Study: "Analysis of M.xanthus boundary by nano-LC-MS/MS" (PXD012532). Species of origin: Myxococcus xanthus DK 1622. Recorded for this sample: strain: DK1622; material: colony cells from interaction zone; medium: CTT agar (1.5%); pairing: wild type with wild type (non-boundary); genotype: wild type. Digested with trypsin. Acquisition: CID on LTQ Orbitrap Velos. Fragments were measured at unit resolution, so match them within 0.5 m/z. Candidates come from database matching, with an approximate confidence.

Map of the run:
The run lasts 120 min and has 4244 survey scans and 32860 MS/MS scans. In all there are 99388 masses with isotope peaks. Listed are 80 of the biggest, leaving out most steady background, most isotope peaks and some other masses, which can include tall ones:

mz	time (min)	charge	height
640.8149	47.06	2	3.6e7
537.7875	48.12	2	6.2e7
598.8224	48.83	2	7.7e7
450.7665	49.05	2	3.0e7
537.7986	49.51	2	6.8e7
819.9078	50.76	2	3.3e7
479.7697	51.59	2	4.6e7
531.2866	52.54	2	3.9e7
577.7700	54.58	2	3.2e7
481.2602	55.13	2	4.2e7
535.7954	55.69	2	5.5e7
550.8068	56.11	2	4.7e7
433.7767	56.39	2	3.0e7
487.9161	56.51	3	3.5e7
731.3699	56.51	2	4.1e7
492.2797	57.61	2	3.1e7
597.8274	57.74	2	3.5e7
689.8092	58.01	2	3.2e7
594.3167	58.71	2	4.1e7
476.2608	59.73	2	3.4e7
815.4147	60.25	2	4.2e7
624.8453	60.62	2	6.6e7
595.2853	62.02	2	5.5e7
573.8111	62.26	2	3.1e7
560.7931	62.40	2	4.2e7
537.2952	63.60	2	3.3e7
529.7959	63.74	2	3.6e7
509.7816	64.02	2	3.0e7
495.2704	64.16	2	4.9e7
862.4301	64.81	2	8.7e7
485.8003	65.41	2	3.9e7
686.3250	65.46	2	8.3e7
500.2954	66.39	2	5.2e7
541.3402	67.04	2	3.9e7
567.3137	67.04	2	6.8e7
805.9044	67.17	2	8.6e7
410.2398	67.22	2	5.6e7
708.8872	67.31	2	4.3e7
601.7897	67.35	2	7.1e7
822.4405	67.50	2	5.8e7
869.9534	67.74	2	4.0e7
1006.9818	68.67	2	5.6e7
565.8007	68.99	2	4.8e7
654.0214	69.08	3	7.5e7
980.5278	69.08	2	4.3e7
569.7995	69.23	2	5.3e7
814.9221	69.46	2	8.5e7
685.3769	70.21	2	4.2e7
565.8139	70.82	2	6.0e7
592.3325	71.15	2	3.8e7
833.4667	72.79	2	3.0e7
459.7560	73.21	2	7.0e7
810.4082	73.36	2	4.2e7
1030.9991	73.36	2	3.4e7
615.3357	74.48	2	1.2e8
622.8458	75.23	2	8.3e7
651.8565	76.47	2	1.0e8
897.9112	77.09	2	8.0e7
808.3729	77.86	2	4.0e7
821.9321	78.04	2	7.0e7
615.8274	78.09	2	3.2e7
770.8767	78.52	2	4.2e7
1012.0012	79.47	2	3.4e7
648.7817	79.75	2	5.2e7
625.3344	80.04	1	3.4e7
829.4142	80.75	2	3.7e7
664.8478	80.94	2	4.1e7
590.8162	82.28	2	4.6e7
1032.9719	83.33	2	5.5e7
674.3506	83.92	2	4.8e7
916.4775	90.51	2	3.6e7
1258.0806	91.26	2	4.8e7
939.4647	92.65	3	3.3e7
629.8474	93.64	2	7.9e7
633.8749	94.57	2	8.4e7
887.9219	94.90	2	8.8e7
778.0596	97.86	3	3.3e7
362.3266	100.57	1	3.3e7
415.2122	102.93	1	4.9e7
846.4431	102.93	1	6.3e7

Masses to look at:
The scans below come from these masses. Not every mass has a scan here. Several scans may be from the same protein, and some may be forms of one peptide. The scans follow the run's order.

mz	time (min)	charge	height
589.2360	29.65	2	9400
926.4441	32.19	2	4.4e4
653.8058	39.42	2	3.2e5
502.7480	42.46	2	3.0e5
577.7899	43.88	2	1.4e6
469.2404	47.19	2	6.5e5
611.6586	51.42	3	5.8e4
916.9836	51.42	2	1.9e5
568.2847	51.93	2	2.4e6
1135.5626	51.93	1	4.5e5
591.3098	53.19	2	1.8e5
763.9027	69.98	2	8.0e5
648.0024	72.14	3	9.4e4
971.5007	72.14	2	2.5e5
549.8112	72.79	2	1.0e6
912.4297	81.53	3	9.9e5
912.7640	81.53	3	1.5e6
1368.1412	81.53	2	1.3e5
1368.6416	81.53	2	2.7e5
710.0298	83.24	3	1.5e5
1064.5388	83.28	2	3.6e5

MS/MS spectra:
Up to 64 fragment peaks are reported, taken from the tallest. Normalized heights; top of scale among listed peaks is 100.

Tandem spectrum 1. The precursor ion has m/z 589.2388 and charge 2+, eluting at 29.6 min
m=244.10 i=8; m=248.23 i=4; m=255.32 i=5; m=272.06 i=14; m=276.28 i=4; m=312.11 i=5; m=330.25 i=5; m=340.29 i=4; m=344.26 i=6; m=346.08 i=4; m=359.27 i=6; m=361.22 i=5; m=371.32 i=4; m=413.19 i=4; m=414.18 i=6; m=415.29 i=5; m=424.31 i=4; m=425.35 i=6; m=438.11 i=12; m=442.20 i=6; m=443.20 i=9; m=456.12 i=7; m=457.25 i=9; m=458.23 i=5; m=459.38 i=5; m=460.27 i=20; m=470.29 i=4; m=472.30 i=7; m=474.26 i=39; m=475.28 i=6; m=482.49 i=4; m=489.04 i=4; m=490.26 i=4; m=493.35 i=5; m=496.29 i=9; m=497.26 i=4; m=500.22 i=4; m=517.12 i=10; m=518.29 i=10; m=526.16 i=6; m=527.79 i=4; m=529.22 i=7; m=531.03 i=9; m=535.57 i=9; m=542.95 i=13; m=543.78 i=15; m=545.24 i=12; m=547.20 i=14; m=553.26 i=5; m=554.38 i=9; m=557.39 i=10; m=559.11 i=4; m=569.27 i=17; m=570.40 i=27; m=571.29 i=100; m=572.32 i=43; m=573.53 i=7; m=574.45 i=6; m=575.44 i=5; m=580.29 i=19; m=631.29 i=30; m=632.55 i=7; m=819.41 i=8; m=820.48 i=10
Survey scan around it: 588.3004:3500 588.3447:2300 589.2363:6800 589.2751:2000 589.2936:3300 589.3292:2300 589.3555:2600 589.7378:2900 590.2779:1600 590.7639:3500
Explained peaks:
244.10 b3
272.06 y3-17
359.27 b4
442.20 y6-18
443.20 y6-17
460.27 y6
496.29 y13(2+)
500.22 y7-17
517.12 y7
529.22 b6-18
547.20 b6
580.29 precursor-18(2+)
631.29 y9
819.41 y11
Leading candidate: DAGDGMGGGGGGGGR
Est. probability: 99%
Source protein: Single-stranded DNA-binding protein (ssb, Q1DDE2)

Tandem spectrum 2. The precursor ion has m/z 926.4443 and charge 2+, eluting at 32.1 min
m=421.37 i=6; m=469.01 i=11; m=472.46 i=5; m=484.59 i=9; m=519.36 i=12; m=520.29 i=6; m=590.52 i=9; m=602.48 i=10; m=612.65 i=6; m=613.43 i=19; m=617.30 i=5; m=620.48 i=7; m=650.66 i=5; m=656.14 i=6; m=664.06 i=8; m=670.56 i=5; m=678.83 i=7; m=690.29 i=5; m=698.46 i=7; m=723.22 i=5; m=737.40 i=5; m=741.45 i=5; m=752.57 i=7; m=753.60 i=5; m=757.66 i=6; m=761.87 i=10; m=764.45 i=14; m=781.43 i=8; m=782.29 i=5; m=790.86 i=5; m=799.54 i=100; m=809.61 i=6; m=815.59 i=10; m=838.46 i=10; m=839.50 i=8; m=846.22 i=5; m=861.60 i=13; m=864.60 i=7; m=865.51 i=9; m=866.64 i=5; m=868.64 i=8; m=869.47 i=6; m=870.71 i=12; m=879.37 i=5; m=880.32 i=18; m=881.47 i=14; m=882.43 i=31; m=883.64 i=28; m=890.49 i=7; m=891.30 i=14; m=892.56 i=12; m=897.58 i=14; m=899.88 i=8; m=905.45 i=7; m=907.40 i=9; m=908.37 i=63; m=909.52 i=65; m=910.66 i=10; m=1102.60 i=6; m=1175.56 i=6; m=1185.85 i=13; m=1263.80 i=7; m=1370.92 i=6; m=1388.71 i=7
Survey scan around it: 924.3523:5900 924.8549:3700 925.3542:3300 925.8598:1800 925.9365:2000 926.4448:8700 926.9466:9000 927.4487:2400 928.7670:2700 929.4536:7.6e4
Explained peaks: -
Leading candidate: unknown

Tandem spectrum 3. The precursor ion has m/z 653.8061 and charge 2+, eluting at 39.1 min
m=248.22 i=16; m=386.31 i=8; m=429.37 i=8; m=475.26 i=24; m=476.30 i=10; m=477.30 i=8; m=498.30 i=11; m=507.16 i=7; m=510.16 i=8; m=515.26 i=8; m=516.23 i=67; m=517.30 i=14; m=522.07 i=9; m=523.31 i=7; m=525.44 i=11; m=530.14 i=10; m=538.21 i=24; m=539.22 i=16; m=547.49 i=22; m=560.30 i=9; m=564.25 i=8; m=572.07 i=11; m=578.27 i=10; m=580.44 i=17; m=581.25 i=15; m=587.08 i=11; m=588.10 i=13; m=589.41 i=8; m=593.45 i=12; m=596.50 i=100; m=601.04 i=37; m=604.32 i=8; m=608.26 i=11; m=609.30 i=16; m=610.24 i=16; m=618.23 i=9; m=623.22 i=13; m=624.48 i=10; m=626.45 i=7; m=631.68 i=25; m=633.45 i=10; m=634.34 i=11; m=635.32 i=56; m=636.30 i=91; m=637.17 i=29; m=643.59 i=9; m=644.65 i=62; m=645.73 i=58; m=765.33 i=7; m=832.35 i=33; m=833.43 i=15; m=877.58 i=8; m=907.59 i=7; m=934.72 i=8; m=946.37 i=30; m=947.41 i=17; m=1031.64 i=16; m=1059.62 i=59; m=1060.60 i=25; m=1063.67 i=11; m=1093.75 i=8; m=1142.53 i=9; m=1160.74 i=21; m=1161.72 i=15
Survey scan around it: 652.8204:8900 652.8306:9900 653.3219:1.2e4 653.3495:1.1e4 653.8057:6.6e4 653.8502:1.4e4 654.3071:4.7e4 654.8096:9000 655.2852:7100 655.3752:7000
Explained peaks:
248.22 y2
475.26 y4
476.30 y4 M+1
498.30 b4-17
515.26 b4
596.50 y10(2+)
604.32 y5
644.65 precursor-18(2+)
832.35 b7
833.43 b7 M+1
946.37 b8
947.41 b8 M+1
1059.62 b9
1060.60 b9 M+1
1142.53 b10-18
Leading candidate: DRENMGENITK
Est. probability: 99%
Source protein: Uncharacterized protein (MXAN_5881, Q1D005)

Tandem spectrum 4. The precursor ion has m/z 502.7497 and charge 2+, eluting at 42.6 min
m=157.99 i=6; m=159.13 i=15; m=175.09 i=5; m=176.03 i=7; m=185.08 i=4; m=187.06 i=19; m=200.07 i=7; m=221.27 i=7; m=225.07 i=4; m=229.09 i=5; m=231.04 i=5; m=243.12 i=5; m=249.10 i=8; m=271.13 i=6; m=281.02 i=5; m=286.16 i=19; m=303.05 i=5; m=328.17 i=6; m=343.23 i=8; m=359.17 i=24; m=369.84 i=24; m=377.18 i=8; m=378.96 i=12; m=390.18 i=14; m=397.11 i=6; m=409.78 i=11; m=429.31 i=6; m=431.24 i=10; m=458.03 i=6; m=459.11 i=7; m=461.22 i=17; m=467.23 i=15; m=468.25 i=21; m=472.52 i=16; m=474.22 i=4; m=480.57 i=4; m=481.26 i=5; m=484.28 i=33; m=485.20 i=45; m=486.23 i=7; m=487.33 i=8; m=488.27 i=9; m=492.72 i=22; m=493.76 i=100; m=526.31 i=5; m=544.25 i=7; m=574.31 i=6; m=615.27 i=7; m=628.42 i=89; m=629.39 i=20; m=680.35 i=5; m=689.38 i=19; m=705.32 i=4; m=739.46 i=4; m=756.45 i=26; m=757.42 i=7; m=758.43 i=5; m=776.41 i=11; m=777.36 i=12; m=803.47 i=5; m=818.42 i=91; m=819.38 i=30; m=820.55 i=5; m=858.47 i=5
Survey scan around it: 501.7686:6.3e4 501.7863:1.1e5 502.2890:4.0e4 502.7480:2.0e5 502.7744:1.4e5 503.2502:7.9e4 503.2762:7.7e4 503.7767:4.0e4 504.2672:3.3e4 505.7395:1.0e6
Explained peaks:
159.13 a2
187.06 b2
390.18 y3
409.78 y7(2+)
431.24 b4
461.22 y4
493.76 precursor-18(2+)
526.31 b5-18
544.25 b5
574.31 y5
615.27 b6
689.38 y6
818.42 y7
819.38 y7 M+1
858.47 b8
Leading candidate: SVEDIANEK
Est. probability: 99%
Source protein: Transcription termination/antitermination protein NusA (nusA, Q1DAM8)

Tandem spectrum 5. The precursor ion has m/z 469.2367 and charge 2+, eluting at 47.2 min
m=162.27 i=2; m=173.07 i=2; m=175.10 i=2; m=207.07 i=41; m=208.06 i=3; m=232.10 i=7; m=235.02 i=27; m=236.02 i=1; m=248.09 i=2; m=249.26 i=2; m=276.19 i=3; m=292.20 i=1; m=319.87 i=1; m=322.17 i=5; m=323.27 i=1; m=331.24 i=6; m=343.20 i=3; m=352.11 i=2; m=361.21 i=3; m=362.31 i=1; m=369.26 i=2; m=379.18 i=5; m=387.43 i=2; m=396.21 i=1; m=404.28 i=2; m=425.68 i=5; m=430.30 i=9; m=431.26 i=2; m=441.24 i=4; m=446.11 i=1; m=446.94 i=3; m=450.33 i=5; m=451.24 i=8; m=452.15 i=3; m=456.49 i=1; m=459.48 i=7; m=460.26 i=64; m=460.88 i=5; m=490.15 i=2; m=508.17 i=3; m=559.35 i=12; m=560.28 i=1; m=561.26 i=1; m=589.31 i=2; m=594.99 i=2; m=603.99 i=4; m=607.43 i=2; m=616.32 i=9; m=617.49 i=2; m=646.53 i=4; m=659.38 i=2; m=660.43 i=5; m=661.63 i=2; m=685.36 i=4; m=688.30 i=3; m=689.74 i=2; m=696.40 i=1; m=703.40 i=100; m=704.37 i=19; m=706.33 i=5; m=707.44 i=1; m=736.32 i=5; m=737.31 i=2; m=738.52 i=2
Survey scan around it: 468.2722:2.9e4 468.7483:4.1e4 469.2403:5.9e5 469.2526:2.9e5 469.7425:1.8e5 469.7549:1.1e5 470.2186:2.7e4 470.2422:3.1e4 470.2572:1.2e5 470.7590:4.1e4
Explained peaks:
207.07 a2
232.10 y2
235.02 b2
322.17 b3
331.24 y3
361.21 b4-18
379.18 b4
430.30 y4
431.26 y4 M+1
460.26 precursor-18(2+)
490.15 b5-18
508.17 b5
559.35 y5
560.28 y5 M+1
589.31 b6-18
607.43 b6
616.32 y6
617.49 y6 M+1
685.36 y7-18
688.30 b7-18
703.40 y7
704.37 y7 M+1
706.33 b7
707.44 b7 M+1
Leading candidate: SFSGEVVGR
Est. probability: 90%
Source protein: Peptidase, S1C (Protease Do) subfamily (MXAN_2995, Q1D819)

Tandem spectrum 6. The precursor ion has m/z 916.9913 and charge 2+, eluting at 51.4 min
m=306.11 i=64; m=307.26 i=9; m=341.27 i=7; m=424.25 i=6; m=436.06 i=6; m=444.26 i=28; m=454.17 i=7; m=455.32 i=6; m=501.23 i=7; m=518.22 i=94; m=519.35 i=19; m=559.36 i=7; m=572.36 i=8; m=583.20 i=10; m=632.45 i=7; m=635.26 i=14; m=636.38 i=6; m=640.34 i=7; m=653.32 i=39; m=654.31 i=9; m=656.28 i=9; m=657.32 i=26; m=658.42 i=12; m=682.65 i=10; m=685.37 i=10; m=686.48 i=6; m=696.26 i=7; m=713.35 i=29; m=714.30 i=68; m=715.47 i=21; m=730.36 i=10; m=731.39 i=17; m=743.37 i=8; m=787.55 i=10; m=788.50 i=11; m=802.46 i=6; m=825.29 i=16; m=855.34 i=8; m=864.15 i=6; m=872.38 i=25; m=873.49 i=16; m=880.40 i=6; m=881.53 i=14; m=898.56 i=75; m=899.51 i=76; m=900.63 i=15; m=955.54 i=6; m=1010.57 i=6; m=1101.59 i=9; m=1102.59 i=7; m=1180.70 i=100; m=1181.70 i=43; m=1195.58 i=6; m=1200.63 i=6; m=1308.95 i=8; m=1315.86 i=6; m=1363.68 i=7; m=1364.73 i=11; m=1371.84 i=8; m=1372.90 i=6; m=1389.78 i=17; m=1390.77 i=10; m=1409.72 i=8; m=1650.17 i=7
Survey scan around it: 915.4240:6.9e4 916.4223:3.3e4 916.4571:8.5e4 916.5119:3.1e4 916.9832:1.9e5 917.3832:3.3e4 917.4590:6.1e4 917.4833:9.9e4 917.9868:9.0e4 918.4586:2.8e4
Explained peaks:
424.25 b5
444.26 y4
572.36 y5
635.26 b7-18
653.32 b7
654.31 b7 M+1
685.37 y6
825.29 y17(2+)
881.53 y8-17
898.56 y8
955.54 y9
1180.70 y12
1181.70 y12 M+1
1371.84 b15-18
1372.90 b15-18 M+1
1389.78 b15
1390.77 b15 M+1
1409.72 y14
Leading candidate: SPPAATQPGAGNVLQPATR
Est. probability: 99%
Source protein: Peptidase, S1C (Protease Do) subfamily (MXAN_2995, Q1D819)

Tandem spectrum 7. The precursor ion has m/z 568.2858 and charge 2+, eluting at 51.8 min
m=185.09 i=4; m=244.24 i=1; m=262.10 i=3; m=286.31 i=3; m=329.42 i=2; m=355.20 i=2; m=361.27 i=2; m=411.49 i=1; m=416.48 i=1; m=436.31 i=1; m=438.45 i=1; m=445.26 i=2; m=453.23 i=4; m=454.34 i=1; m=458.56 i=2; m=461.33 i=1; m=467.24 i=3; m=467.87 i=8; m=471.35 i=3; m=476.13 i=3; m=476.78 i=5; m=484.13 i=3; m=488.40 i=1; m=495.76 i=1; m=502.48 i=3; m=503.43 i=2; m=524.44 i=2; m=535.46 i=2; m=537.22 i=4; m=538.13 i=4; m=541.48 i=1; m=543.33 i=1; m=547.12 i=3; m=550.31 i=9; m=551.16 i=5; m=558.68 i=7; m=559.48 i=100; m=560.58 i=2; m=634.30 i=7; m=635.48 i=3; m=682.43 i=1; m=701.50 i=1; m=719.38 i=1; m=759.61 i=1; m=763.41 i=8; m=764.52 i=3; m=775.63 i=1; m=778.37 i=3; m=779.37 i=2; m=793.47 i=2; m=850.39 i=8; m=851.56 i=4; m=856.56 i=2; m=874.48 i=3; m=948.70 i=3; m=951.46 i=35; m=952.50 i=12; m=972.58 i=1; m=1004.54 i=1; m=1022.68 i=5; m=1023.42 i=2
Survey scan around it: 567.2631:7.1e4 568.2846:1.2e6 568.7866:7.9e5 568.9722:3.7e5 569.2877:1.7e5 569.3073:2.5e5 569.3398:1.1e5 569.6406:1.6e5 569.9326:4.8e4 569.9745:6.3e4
Explained peaks:
185.09 b2
262.10 y2
286.31 b3
355.20 b4-18
559.48 precursor-18(2+)
634.30 y5
635.48 y5 M+1
763.41 y6
764.52 y6 M+1
850.39 y7
851.56 y7 M+1
874.48 b8
951.46 y8
952.50 y8 M+1
Leading candidate: IATSESWVDK
Est. probability: 99%
Source protein: Single-stranded DNA-binding protein (ssb, Q1DDE2)

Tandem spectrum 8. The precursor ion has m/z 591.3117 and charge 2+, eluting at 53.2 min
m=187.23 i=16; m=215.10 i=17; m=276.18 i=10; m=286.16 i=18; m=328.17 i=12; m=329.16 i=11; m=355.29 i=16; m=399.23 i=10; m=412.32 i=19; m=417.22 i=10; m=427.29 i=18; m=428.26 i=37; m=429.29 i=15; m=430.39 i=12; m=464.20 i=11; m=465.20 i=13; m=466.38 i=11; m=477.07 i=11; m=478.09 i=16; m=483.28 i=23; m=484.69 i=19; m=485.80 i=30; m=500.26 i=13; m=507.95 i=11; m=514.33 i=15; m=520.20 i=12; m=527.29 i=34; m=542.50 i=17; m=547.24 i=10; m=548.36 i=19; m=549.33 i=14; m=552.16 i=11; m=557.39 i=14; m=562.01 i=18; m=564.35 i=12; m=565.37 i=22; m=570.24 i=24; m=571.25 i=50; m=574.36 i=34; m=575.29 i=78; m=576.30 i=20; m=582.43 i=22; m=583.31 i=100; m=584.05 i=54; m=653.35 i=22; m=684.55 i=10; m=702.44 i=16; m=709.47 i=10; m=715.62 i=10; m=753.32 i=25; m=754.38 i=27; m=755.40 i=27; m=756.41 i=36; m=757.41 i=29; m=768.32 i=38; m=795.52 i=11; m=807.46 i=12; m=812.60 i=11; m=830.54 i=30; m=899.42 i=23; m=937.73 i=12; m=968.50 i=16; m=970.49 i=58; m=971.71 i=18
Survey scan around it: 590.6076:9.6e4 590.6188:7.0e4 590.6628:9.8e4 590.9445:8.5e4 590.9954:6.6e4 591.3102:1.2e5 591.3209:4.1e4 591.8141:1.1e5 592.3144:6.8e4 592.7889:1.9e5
Explained peaks: -
Leading candidate: no peptide assigned

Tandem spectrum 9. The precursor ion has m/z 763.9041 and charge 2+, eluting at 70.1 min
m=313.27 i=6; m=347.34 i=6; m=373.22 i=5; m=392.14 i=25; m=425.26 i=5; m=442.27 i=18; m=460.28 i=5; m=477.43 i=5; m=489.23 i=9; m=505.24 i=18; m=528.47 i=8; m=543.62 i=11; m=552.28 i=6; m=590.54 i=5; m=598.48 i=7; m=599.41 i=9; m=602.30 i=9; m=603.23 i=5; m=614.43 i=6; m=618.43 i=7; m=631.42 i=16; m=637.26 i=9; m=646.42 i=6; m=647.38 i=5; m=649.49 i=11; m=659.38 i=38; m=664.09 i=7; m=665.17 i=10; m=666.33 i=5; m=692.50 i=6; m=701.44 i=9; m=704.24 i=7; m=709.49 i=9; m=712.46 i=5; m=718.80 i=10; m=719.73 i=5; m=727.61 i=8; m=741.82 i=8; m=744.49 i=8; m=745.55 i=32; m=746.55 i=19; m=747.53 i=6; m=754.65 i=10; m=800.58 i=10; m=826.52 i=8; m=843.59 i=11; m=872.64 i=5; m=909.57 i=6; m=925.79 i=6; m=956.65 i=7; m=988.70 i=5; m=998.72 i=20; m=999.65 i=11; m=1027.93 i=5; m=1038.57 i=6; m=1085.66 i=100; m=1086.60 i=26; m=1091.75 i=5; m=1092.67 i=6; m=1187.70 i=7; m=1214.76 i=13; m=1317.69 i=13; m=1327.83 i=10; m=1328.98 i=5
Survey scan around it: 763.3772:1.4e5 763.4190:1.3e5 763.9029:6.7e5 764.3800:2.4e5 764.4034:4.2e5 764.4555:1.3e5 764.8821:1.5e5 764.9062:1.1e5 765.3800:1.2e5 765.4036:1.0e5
Explained peaks:
313.27 b3
425.26 b4-17
442.27 b4
489.23 y4
543.62 y10(2+)
602.30 y5
603.23 y5 M+1
701.44 y6
709.49 b7-18
800.58 y7
826.52 b8
988.70 y9
1038.57 b10
1085.66 y10
1086.60 y10 M+1
1214.76 y11
1327.83 y12
1328.98 y12 M+1
Leading candidate: AQLEPGMVVIEANR
Est. probability: 99%
Source protein: Peptidase, S1C (Protease Do) subfamily (MXAN_2995, Q1D819)

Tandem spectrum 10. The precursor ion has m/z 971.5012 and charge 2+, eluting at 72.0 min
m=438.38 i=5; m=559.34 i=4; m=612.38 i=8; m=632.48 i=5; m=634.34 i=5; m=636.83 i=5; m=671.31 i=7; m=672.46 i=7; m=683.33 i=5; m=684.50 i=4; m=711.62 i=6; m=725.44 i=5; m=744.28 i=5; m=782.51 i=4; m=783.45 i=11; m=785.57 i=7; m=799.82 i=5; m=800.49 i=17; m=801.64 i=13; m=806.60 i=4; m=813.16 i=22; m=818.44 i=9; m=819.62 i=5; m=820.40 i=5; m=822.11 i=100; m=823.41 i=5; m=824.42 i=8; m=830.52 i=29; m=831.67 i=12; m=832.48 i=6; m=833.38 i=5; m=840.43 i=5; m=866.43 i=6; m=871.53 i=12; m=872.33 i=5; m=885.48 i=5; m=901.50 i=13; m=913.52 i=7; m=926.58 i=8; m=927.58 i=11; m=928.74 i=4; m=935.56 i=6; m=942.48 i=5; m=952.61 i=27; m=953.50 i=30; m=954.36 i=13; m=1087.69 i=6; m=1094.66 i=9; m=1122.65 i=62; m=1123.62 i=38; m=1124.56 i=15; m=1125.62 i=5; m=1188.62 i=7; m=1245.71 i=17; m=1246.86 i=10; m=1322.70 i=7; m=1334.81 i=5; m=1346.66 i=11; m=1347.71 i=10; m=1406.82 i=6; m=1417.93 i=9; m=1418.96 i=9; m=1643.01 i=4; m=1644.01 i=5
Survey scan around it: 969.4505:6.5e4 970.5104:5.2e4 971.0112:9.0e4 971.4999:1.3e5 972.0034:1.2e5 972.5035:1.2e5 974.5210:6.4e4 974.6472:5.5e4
Explained peaks:
634.34 y5
813.16 y16-18(2+)
822.11 y16(2+)
830.52 y7
831.67 y7 M+1
871.53 y17(2+)
901.50 y8
942.48 a10
952.61 b10-18
953.50 b10-17
954.36 b10-17 M+1
1087.69 y10
1094.66 b12-18
1188.62 y11
1245.71 y12
1246.86 y12 M+1
1346.66 y13
1347.71 y13 M+1
1417.93 y14
1418.96 y14 M+1
1643.01 y16
1644.01 y16 M+1
Leading candidate: LSVPQATGTDAAPVMDQLK
Est. probability: 99%
Source protein: Iron ABC transporter (MXAN_6081, Q1CZF7)

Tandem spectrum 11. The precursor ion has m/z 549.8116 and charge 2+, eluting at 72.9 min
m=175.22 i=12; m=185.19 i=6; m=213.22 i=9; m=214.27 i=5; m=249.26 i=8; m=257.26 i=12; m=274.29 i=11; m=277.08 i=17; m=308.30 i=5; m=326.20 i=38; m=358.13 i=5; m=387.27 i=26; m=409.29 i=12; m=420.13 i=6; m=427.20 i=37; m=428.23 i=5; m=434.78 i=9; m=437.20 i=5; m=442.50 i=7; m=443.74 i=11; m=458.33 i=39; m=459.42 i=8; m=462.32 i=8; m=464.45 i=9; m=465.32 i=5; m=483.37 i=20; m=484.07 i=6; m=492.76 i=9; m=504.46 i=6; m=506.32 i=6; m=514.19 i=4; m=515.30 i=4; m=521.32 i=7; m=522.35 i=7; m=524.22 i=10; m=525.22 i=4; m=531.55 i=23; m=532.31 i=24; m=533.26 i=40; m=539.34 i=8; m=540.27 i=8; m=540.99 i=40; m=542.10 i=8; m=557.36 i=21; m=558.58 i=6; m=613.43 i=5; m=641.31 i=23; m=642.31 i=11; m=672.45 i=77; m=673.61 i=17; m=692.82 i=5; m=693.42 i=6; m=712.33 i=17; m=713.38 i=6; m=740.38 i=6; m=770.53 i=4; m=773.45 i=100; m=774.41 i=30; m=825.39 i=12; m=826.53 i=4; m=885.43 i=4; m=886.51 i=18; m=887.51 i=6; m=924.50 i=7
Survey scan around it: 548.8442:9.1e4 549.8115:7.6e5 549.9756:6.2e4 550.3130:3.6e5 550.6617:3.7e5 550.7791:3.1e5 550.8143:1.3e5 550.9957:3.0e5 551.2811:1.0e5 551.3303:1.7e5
Explained peaks:
175.22 y1
213.22 b2
274.29 y2
308.30 b3-18
326.20 b3
387.27 y3
409.29 b4-18
427.20 b4
428.23 b4 M+1
434.78 y8-18(2+)
443.74 y8(2+)
458.33 y4
459.42 y4 M+1
483.37 y9-18(2+)
492.76 y9(2+)
524.22 b5-18
525.22 b5-18 M+1
539.34 y5-18
540.99 precursor-18(2+)
557.36 y5
641.31 b6
642.31 b6 M+1
672.45 y6
673.61 y6 M+1
712.33 b7
713.38 b7 M+1
773.45 y7
774.41 y7 M+1
825.39 b8
826.53 b8 M+1
886.51 y8
887.51 y8 M+1
924.50 b9
Leading candidate: DPLTDVALVR
Est. probability: 99%
Source protein: Peptidase, S1C (Protease Do) subfamily (MXAN_2995, Q1D819)

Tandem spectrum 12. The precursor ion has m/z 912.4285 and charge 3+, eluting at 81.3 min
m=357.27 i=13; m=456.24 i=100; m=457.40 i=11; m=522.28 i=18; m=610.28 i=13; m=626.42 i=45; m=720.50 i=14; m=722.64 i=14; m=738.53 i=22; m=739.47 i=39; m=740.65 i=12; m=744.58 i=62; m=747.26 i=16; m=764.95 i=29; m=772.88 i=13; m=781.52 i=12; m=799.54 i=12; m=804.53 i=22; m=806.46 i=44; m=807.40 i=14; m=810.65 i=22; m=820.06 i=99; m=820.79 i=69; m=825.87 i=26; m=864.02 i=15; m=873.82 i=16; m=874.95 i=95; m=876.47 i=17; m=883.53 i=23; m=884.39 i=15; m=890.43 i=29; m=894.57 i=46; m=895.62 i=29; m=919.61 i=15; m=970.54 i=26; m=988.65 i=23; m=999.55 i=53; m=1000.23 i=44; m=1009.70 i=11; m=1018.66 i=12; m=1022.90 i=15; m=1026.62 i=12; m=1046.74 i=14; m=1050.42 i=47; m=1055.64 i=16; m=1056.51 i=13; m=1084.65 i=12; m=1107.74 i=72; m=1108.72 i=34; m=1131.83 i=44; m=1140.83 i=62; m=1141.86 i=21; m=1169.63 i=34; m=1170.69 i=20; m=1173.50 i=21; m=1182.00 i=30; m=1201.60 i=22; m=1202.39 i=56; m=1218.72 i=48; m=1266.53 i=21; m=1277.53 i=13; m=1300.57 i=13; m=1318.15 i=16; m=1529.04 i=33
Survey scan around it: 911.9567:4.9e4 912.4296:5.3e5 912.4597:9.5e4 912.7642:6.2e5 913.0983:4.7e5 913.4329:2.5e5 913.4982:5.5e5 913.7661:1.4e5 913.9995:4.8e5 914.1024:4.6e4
Explained peaks:
456.24 y4
457.40 y4 M+1
522.28 b5
626.42 y6
739.47 y7
740.65 y7 M+1
744.58 y15(2+)
810.65 y8
825.87 y16(2+)
874.95 y17(2+)
970.54 b9-18
1026.62 y10
1046.74 b20-18(2+)
1050.42 y20(2+)
1055.64 b20(2+)
1107.74 y21(2+)
1131.83 b22-18(2+)
1140.83 b22(2+) or y12
1173.50 y22(2+)
1201.60 y23(2+)
1266.53 y24(2+)
1277.53 y13
Leading candidate: GFEGMDTYSPYPLHGGSEALGLPPSR
Est. probability: 99%
Source protein: Iron ABC transporter (MXAN_6081, Q1CZF7)

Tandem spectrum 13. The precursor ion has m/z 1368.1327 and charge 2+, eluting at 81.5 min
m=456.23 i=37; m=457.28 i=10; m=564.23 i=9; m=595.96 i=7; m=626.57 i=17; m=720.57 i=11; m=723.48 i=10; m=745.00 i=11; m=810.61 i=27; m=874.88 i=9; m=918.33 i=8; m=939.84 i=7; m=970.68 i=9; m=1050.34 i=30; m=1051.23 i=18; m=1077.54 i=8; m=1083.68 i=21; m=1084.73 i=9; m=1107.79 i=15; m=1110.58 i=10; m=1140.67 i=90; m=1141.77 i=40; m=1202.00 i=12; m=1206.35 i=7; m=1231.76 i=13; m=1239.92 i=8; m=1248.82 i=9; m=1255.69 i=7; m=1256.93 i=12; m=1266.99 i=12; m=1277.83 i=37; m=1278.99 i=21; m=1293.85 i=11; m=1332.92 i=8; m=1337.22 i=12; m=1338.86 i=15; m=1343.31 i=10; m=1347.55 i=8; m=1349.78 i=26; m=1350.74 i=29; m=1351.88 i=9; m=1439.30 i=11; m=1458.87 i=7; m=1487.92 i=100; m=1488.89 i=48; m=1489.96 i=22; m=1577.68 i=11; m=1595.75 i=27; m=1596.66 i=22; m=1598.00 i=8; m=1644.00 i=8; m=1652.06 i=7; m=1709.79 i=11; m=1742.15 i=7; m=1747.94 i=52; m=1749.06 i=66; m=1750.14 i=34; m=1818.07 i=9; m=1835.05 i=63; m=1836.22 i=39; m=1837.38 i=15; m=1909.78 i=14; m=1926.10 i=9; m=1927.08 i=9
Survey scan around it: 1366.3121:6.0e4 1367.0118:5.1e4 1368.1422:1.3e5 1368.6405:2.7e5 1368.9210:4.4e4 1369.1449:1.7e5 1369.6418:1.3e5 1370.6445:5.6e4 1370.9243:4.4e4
The same neutral mass as scan 12, in a different charge state and at about the same time. Recurring here: that scan's y4, y6, y8, y13, y17(2+), y20(2+), y21(2+) and y23(2+).
Explained peaks:
456.23 y4
457.28 y4 M+1
626.57 y6
810.61 y8
874.88 y17(2+)
918.33 y18(2+)
1050.34 y20(2+)
1083.68 y11
1084.73 y11 M+1
1107.79 y21(2+)
1140.67 y12
1141.77 y12 M+1
1202.00 y23(2+)
1277.83 y13
1278.99 y13 M+1
1458.87 b13
1487.92 y15
1488.89 y15 M+1
1577.68 b14-18
1595.75 b14
1596.66 b14 M+1
1709.79 b16
1747.94 y17
1749.06 y17 M+1
1818.07 y18-17
1835.05 y18
1836.22 y18 M+1
Leading candidate: GFEGMDTYSPYPLHGGSEALGLPPSR
Est. probability: 99%
Source protein: Iron ABC transporter (MXAN_6081, Q1CZF7)

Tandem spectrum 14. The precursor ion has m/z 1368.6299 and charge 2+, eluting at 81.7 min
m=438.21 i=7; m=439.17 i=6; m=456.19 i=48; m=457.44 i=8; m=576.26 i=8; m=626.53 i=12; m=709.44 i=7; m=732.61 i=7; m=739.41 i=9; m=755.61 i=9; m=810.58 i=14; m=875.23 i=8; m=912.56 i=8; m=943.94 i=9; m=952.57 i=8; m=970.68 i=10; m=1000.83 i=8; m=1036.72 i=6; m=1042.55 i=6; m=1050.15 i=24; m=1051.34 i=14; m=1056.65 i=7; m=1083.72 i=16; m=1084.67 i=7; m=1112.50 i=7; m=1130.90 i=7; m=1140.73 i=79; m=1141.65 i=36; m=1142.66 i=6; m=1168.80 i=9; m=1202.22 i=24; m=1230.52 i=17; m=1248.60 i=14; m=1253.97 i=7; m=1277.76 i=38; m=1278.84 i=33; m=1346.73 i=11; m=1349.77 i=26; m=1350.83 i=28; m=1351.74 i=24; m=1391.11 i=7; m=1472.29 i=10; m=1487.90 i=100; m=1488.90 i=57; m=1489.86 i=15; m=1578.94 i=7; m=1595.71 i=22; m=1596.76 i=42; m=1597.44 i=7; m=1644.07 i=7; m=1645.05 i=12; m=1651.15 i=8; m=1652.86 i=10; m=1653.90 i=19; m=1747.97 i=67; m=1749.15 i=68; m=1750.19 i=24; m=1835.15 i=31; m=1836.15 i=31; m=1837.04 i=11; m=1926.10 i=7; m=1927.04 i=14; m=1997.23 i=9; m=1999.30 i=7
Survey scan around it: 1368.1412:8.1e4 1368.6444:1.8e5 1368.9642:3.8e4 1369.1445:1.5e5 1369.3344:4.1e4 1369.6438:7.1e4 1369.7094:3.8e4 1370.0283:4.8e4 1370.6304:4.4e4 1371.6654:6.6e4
Explained peaks:
438.21 y4-18
456.19 y4
626.53 y6
739.41 y7
810.58 y8
1050.15 y20(2+)
1083.72 y11
1084.67 y11 M+1
1140.73 y12
1141.65 y12 M+1
1230.52 b11-18
1248.60 b11
1277.76 y13
1278.84 y13 M+1
1487.90 y15
1488.90 y15 M+1
1595.71 b14
1651.15 y16
1652.86 b15
1747.97 y17
1749.15 y17 M+1
1835.15 y18
1836.15 y18 M+1
Leading candidate: GFEGMDTYSPYPLHGGSEALGLPPSR isolated at M+1
Est. probability: 90%
Source protein: Iron ABC transporter (MXAN_6081, Q1CZF7)

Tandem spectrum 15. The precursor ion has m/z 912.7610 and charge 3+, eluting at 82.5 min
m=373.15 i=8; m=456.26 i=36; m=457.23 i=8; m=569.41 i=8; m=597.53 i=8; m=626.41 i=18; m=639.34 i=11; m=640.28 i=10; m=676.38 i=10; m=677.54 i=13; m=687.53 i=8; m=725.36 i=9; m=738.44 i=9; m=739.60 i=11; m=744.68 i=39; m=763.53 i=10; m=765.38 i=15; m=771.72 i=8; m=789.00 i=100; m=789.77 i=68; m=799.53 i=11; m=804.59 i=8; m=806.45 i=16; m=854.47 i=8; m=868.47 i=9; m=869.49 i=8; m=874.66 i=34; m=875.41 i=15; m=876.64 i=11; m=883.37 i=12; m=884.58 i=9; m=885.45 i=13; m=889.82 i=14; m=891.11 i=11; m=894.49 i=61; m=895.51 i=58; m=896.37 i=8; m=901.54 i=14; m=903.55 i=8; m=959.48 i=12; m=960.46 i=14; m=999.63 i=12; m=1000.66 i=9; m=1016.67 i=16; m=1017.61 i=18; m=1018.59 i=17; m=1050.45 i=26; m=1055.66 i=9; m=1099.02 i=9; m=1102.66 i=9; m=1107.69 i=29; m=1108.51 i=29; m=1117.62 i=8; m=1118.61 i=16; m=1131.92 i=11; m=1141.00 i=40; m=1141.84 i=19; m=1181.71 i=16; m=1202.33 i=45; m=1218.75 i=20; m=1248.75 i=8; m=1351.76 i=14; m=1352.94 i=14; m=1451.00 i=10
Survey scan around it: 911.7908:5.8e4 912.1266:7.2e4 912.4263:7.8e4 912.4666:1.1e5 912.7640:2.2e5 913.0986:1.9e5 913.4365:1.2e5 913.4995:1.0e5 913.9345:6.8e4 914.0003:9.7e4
Explained peaks:
373.15 b4-18
456.26 y4
457.23 y4 M+1
569.41 y5
626.41 y6
639.34 y13(2+)
738.44 b7
739.60 y7
744.68 y15(2+)
874.66 y17(2+)
883.37 b8-18
901.54 b8
960.46 a9
1050.45 y20(2+)
1055.66 b20(2+)
1107.69 y21(2+)
1141.00 b22(2+) or y12
1248.75 b11
Leading candidate: GFEGMDTYSPYPLHGGSEALGLPPSR isolated at M+1
Est. probability: 35%
Source protein: Iron ABC transporter (MXAN_6081, Q1CZF7), if the peptide is right

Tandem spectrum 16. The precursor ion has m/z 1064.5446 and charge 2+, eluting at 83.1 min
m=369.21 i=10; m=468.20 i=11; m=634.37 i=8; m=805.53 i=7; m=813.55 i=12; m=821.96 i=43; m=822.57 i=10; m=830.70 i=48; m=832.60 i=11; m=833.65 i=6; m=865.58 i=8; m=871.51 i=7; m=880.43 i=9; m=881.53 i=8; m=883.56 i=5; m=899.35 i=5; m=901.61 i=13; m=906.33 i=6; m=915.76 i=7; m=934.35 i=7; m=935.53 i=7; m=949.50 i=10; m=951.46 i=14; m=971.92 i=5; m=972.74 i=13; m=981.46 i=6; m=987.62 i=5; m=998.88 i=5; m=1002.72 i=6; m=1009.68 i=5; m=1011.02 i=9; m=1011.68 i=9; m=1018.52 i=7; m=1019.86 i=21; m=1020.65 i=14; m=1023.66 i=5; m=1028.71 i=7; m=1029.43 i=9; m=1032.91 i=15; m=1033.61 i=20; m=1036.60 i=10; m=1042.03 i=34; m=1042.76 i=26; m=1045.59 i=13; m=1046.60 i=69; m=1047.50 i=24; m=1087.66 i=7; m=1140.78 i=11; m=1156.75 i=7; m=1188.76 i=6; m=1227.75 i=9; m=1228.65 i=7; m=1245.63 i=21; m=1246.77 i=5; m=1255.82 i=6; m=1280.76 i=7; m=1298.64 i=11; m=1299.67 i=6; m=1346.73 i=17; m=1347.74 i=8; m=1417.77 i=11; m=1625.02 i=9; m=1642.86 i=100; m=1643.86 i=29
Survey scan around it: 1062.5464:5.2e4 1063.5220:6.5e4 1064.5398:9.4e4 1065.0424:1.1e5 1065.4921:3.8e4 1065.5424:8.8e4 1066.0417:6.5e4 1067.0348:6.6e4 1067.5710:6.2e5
Compared with scan 10, the neutral mass is about 186.09 Da heavier. The peaks in common include scan 10's y10, y11, y12, y13, y14, y16, y16(2+) and y17(2+).
Explained peaks:
369.21 b3-18
468.20 b4-18
634.37 y5
821.96 y16(2+)
830.70 y7
865.58 b8-18
871.51 y17(2+)
901.61 y8
972.74 y9
1023.66 b10-18
1087.66 y10
1156.75 b11
1188.76 y11
1227.75 b12
1245.63 y12
1246.77 y12 M+1
1280.76 b13-18
1298.64 b13
1299.67 b13 M+1
1346.73 y13
1347.74 y13 M+1
1417.77 y14
1642.86 y16
1643.86 y16 M+1
Leading candidate: WLSVPQATGTDAAPVMDQLK
Est. probability: 99%
Source protein: Iron ABC transporter (MXAN_6081, Q1CZF7)

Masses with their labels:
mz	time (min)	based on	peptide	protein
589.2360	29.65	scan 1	DAGDGMGGGGGGGGR	ssb
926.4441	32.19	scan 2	unlabelled	-
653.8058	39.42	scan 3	DRENMGENITK	Uncharacterized protein (Q1D005)
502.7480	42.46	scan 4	SVEDIANEK	nusA
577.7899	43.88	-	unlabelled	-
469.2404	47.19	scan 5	SFSGEVVGR	Peptidase, S1C (Protease Do) subfamily (Q1D819)
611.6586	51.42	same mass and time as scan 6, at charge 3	SPPAATQPGAGNVLQPATR	Peptidase, S1C (Protease Do) subfamily (Q1D819)
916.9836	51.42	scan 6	SPPAATQPGAGNVLQPATR	Peptidase, S1C (Protease Do) subfamily (Q1D819)
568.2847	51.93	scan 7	IATSESWVDK	ssb
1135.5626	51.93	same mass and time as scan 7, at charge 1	IATSESWVDK	ssb
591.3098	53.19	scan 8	unlabelled	-
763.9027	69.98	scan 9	AQLEPGMVVIEANR	Peptidase, S1C (Protease Do) subfamily (Q1D819)
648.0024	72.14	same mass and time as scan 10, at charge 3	LSVPQATGTDAAPVMDQLK	Iron ABC transporter (Q1CZF7)
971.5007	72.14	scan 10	LSVPQATGTDAAPVMDQLK	Iron ABC transporter (Q1CZF7)
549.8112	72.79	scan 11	DPLTDVALVR	Peptidase, S1C (Protease Do) subfamily (Q1D819)
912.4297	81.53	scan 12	GFEGMDTYSPYPLHGGSEALGLPPSR	Iron ABC transporter (Q1CZF7)
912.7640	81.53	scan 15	GFEGMDTYSPYPLHGGSEALGLPPSR isolated at M+1 (only a guess)	Iron ABC transporter (Q1CZF7), if the peptide is right
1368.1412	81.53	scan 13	GFEGMDTYSPYPLHGGSEALGLPPSR	Iron ABC transporter (Q1CZF7)
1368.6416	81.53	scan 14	GFEGMDTYSPYPLHGGSEALGLPPSR isolated at M+1	Iron ABC transporter (Q1CZF7)
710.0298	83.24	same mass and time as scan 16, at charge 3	WLSVPQATGTDAAPVMDQLK	Iron ABC transporter (Q1CZF7)
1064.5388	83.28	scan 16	WLSVPQATGTDAAPVMDQLK	Iron ABC transporter (Q1CZF7)

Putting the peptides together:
- Scans 1 and 7: 2 peptides of Single-stranded DNA-binding protein (ssb, Q1DDE2). These scans cover residues 34-43 and 114-128 of its 165 residues.
- Scans 5, 6, 9 and 11: 4 peptides of Peptidase, S1C (Protease Do) subfamily (MXAN_2995, Q1D819). These scans cover residues 32-50, 147-165 and 439-452 of its 493 residues.
- Scans 10, 12, 13, 14 and 16: 3 peptides of Iron ABC transporter (MXAN_6081, Q1CZF7). These scans cover residues 31-56 and 147-166 of its 181 residues. Scan 15 may belong here too.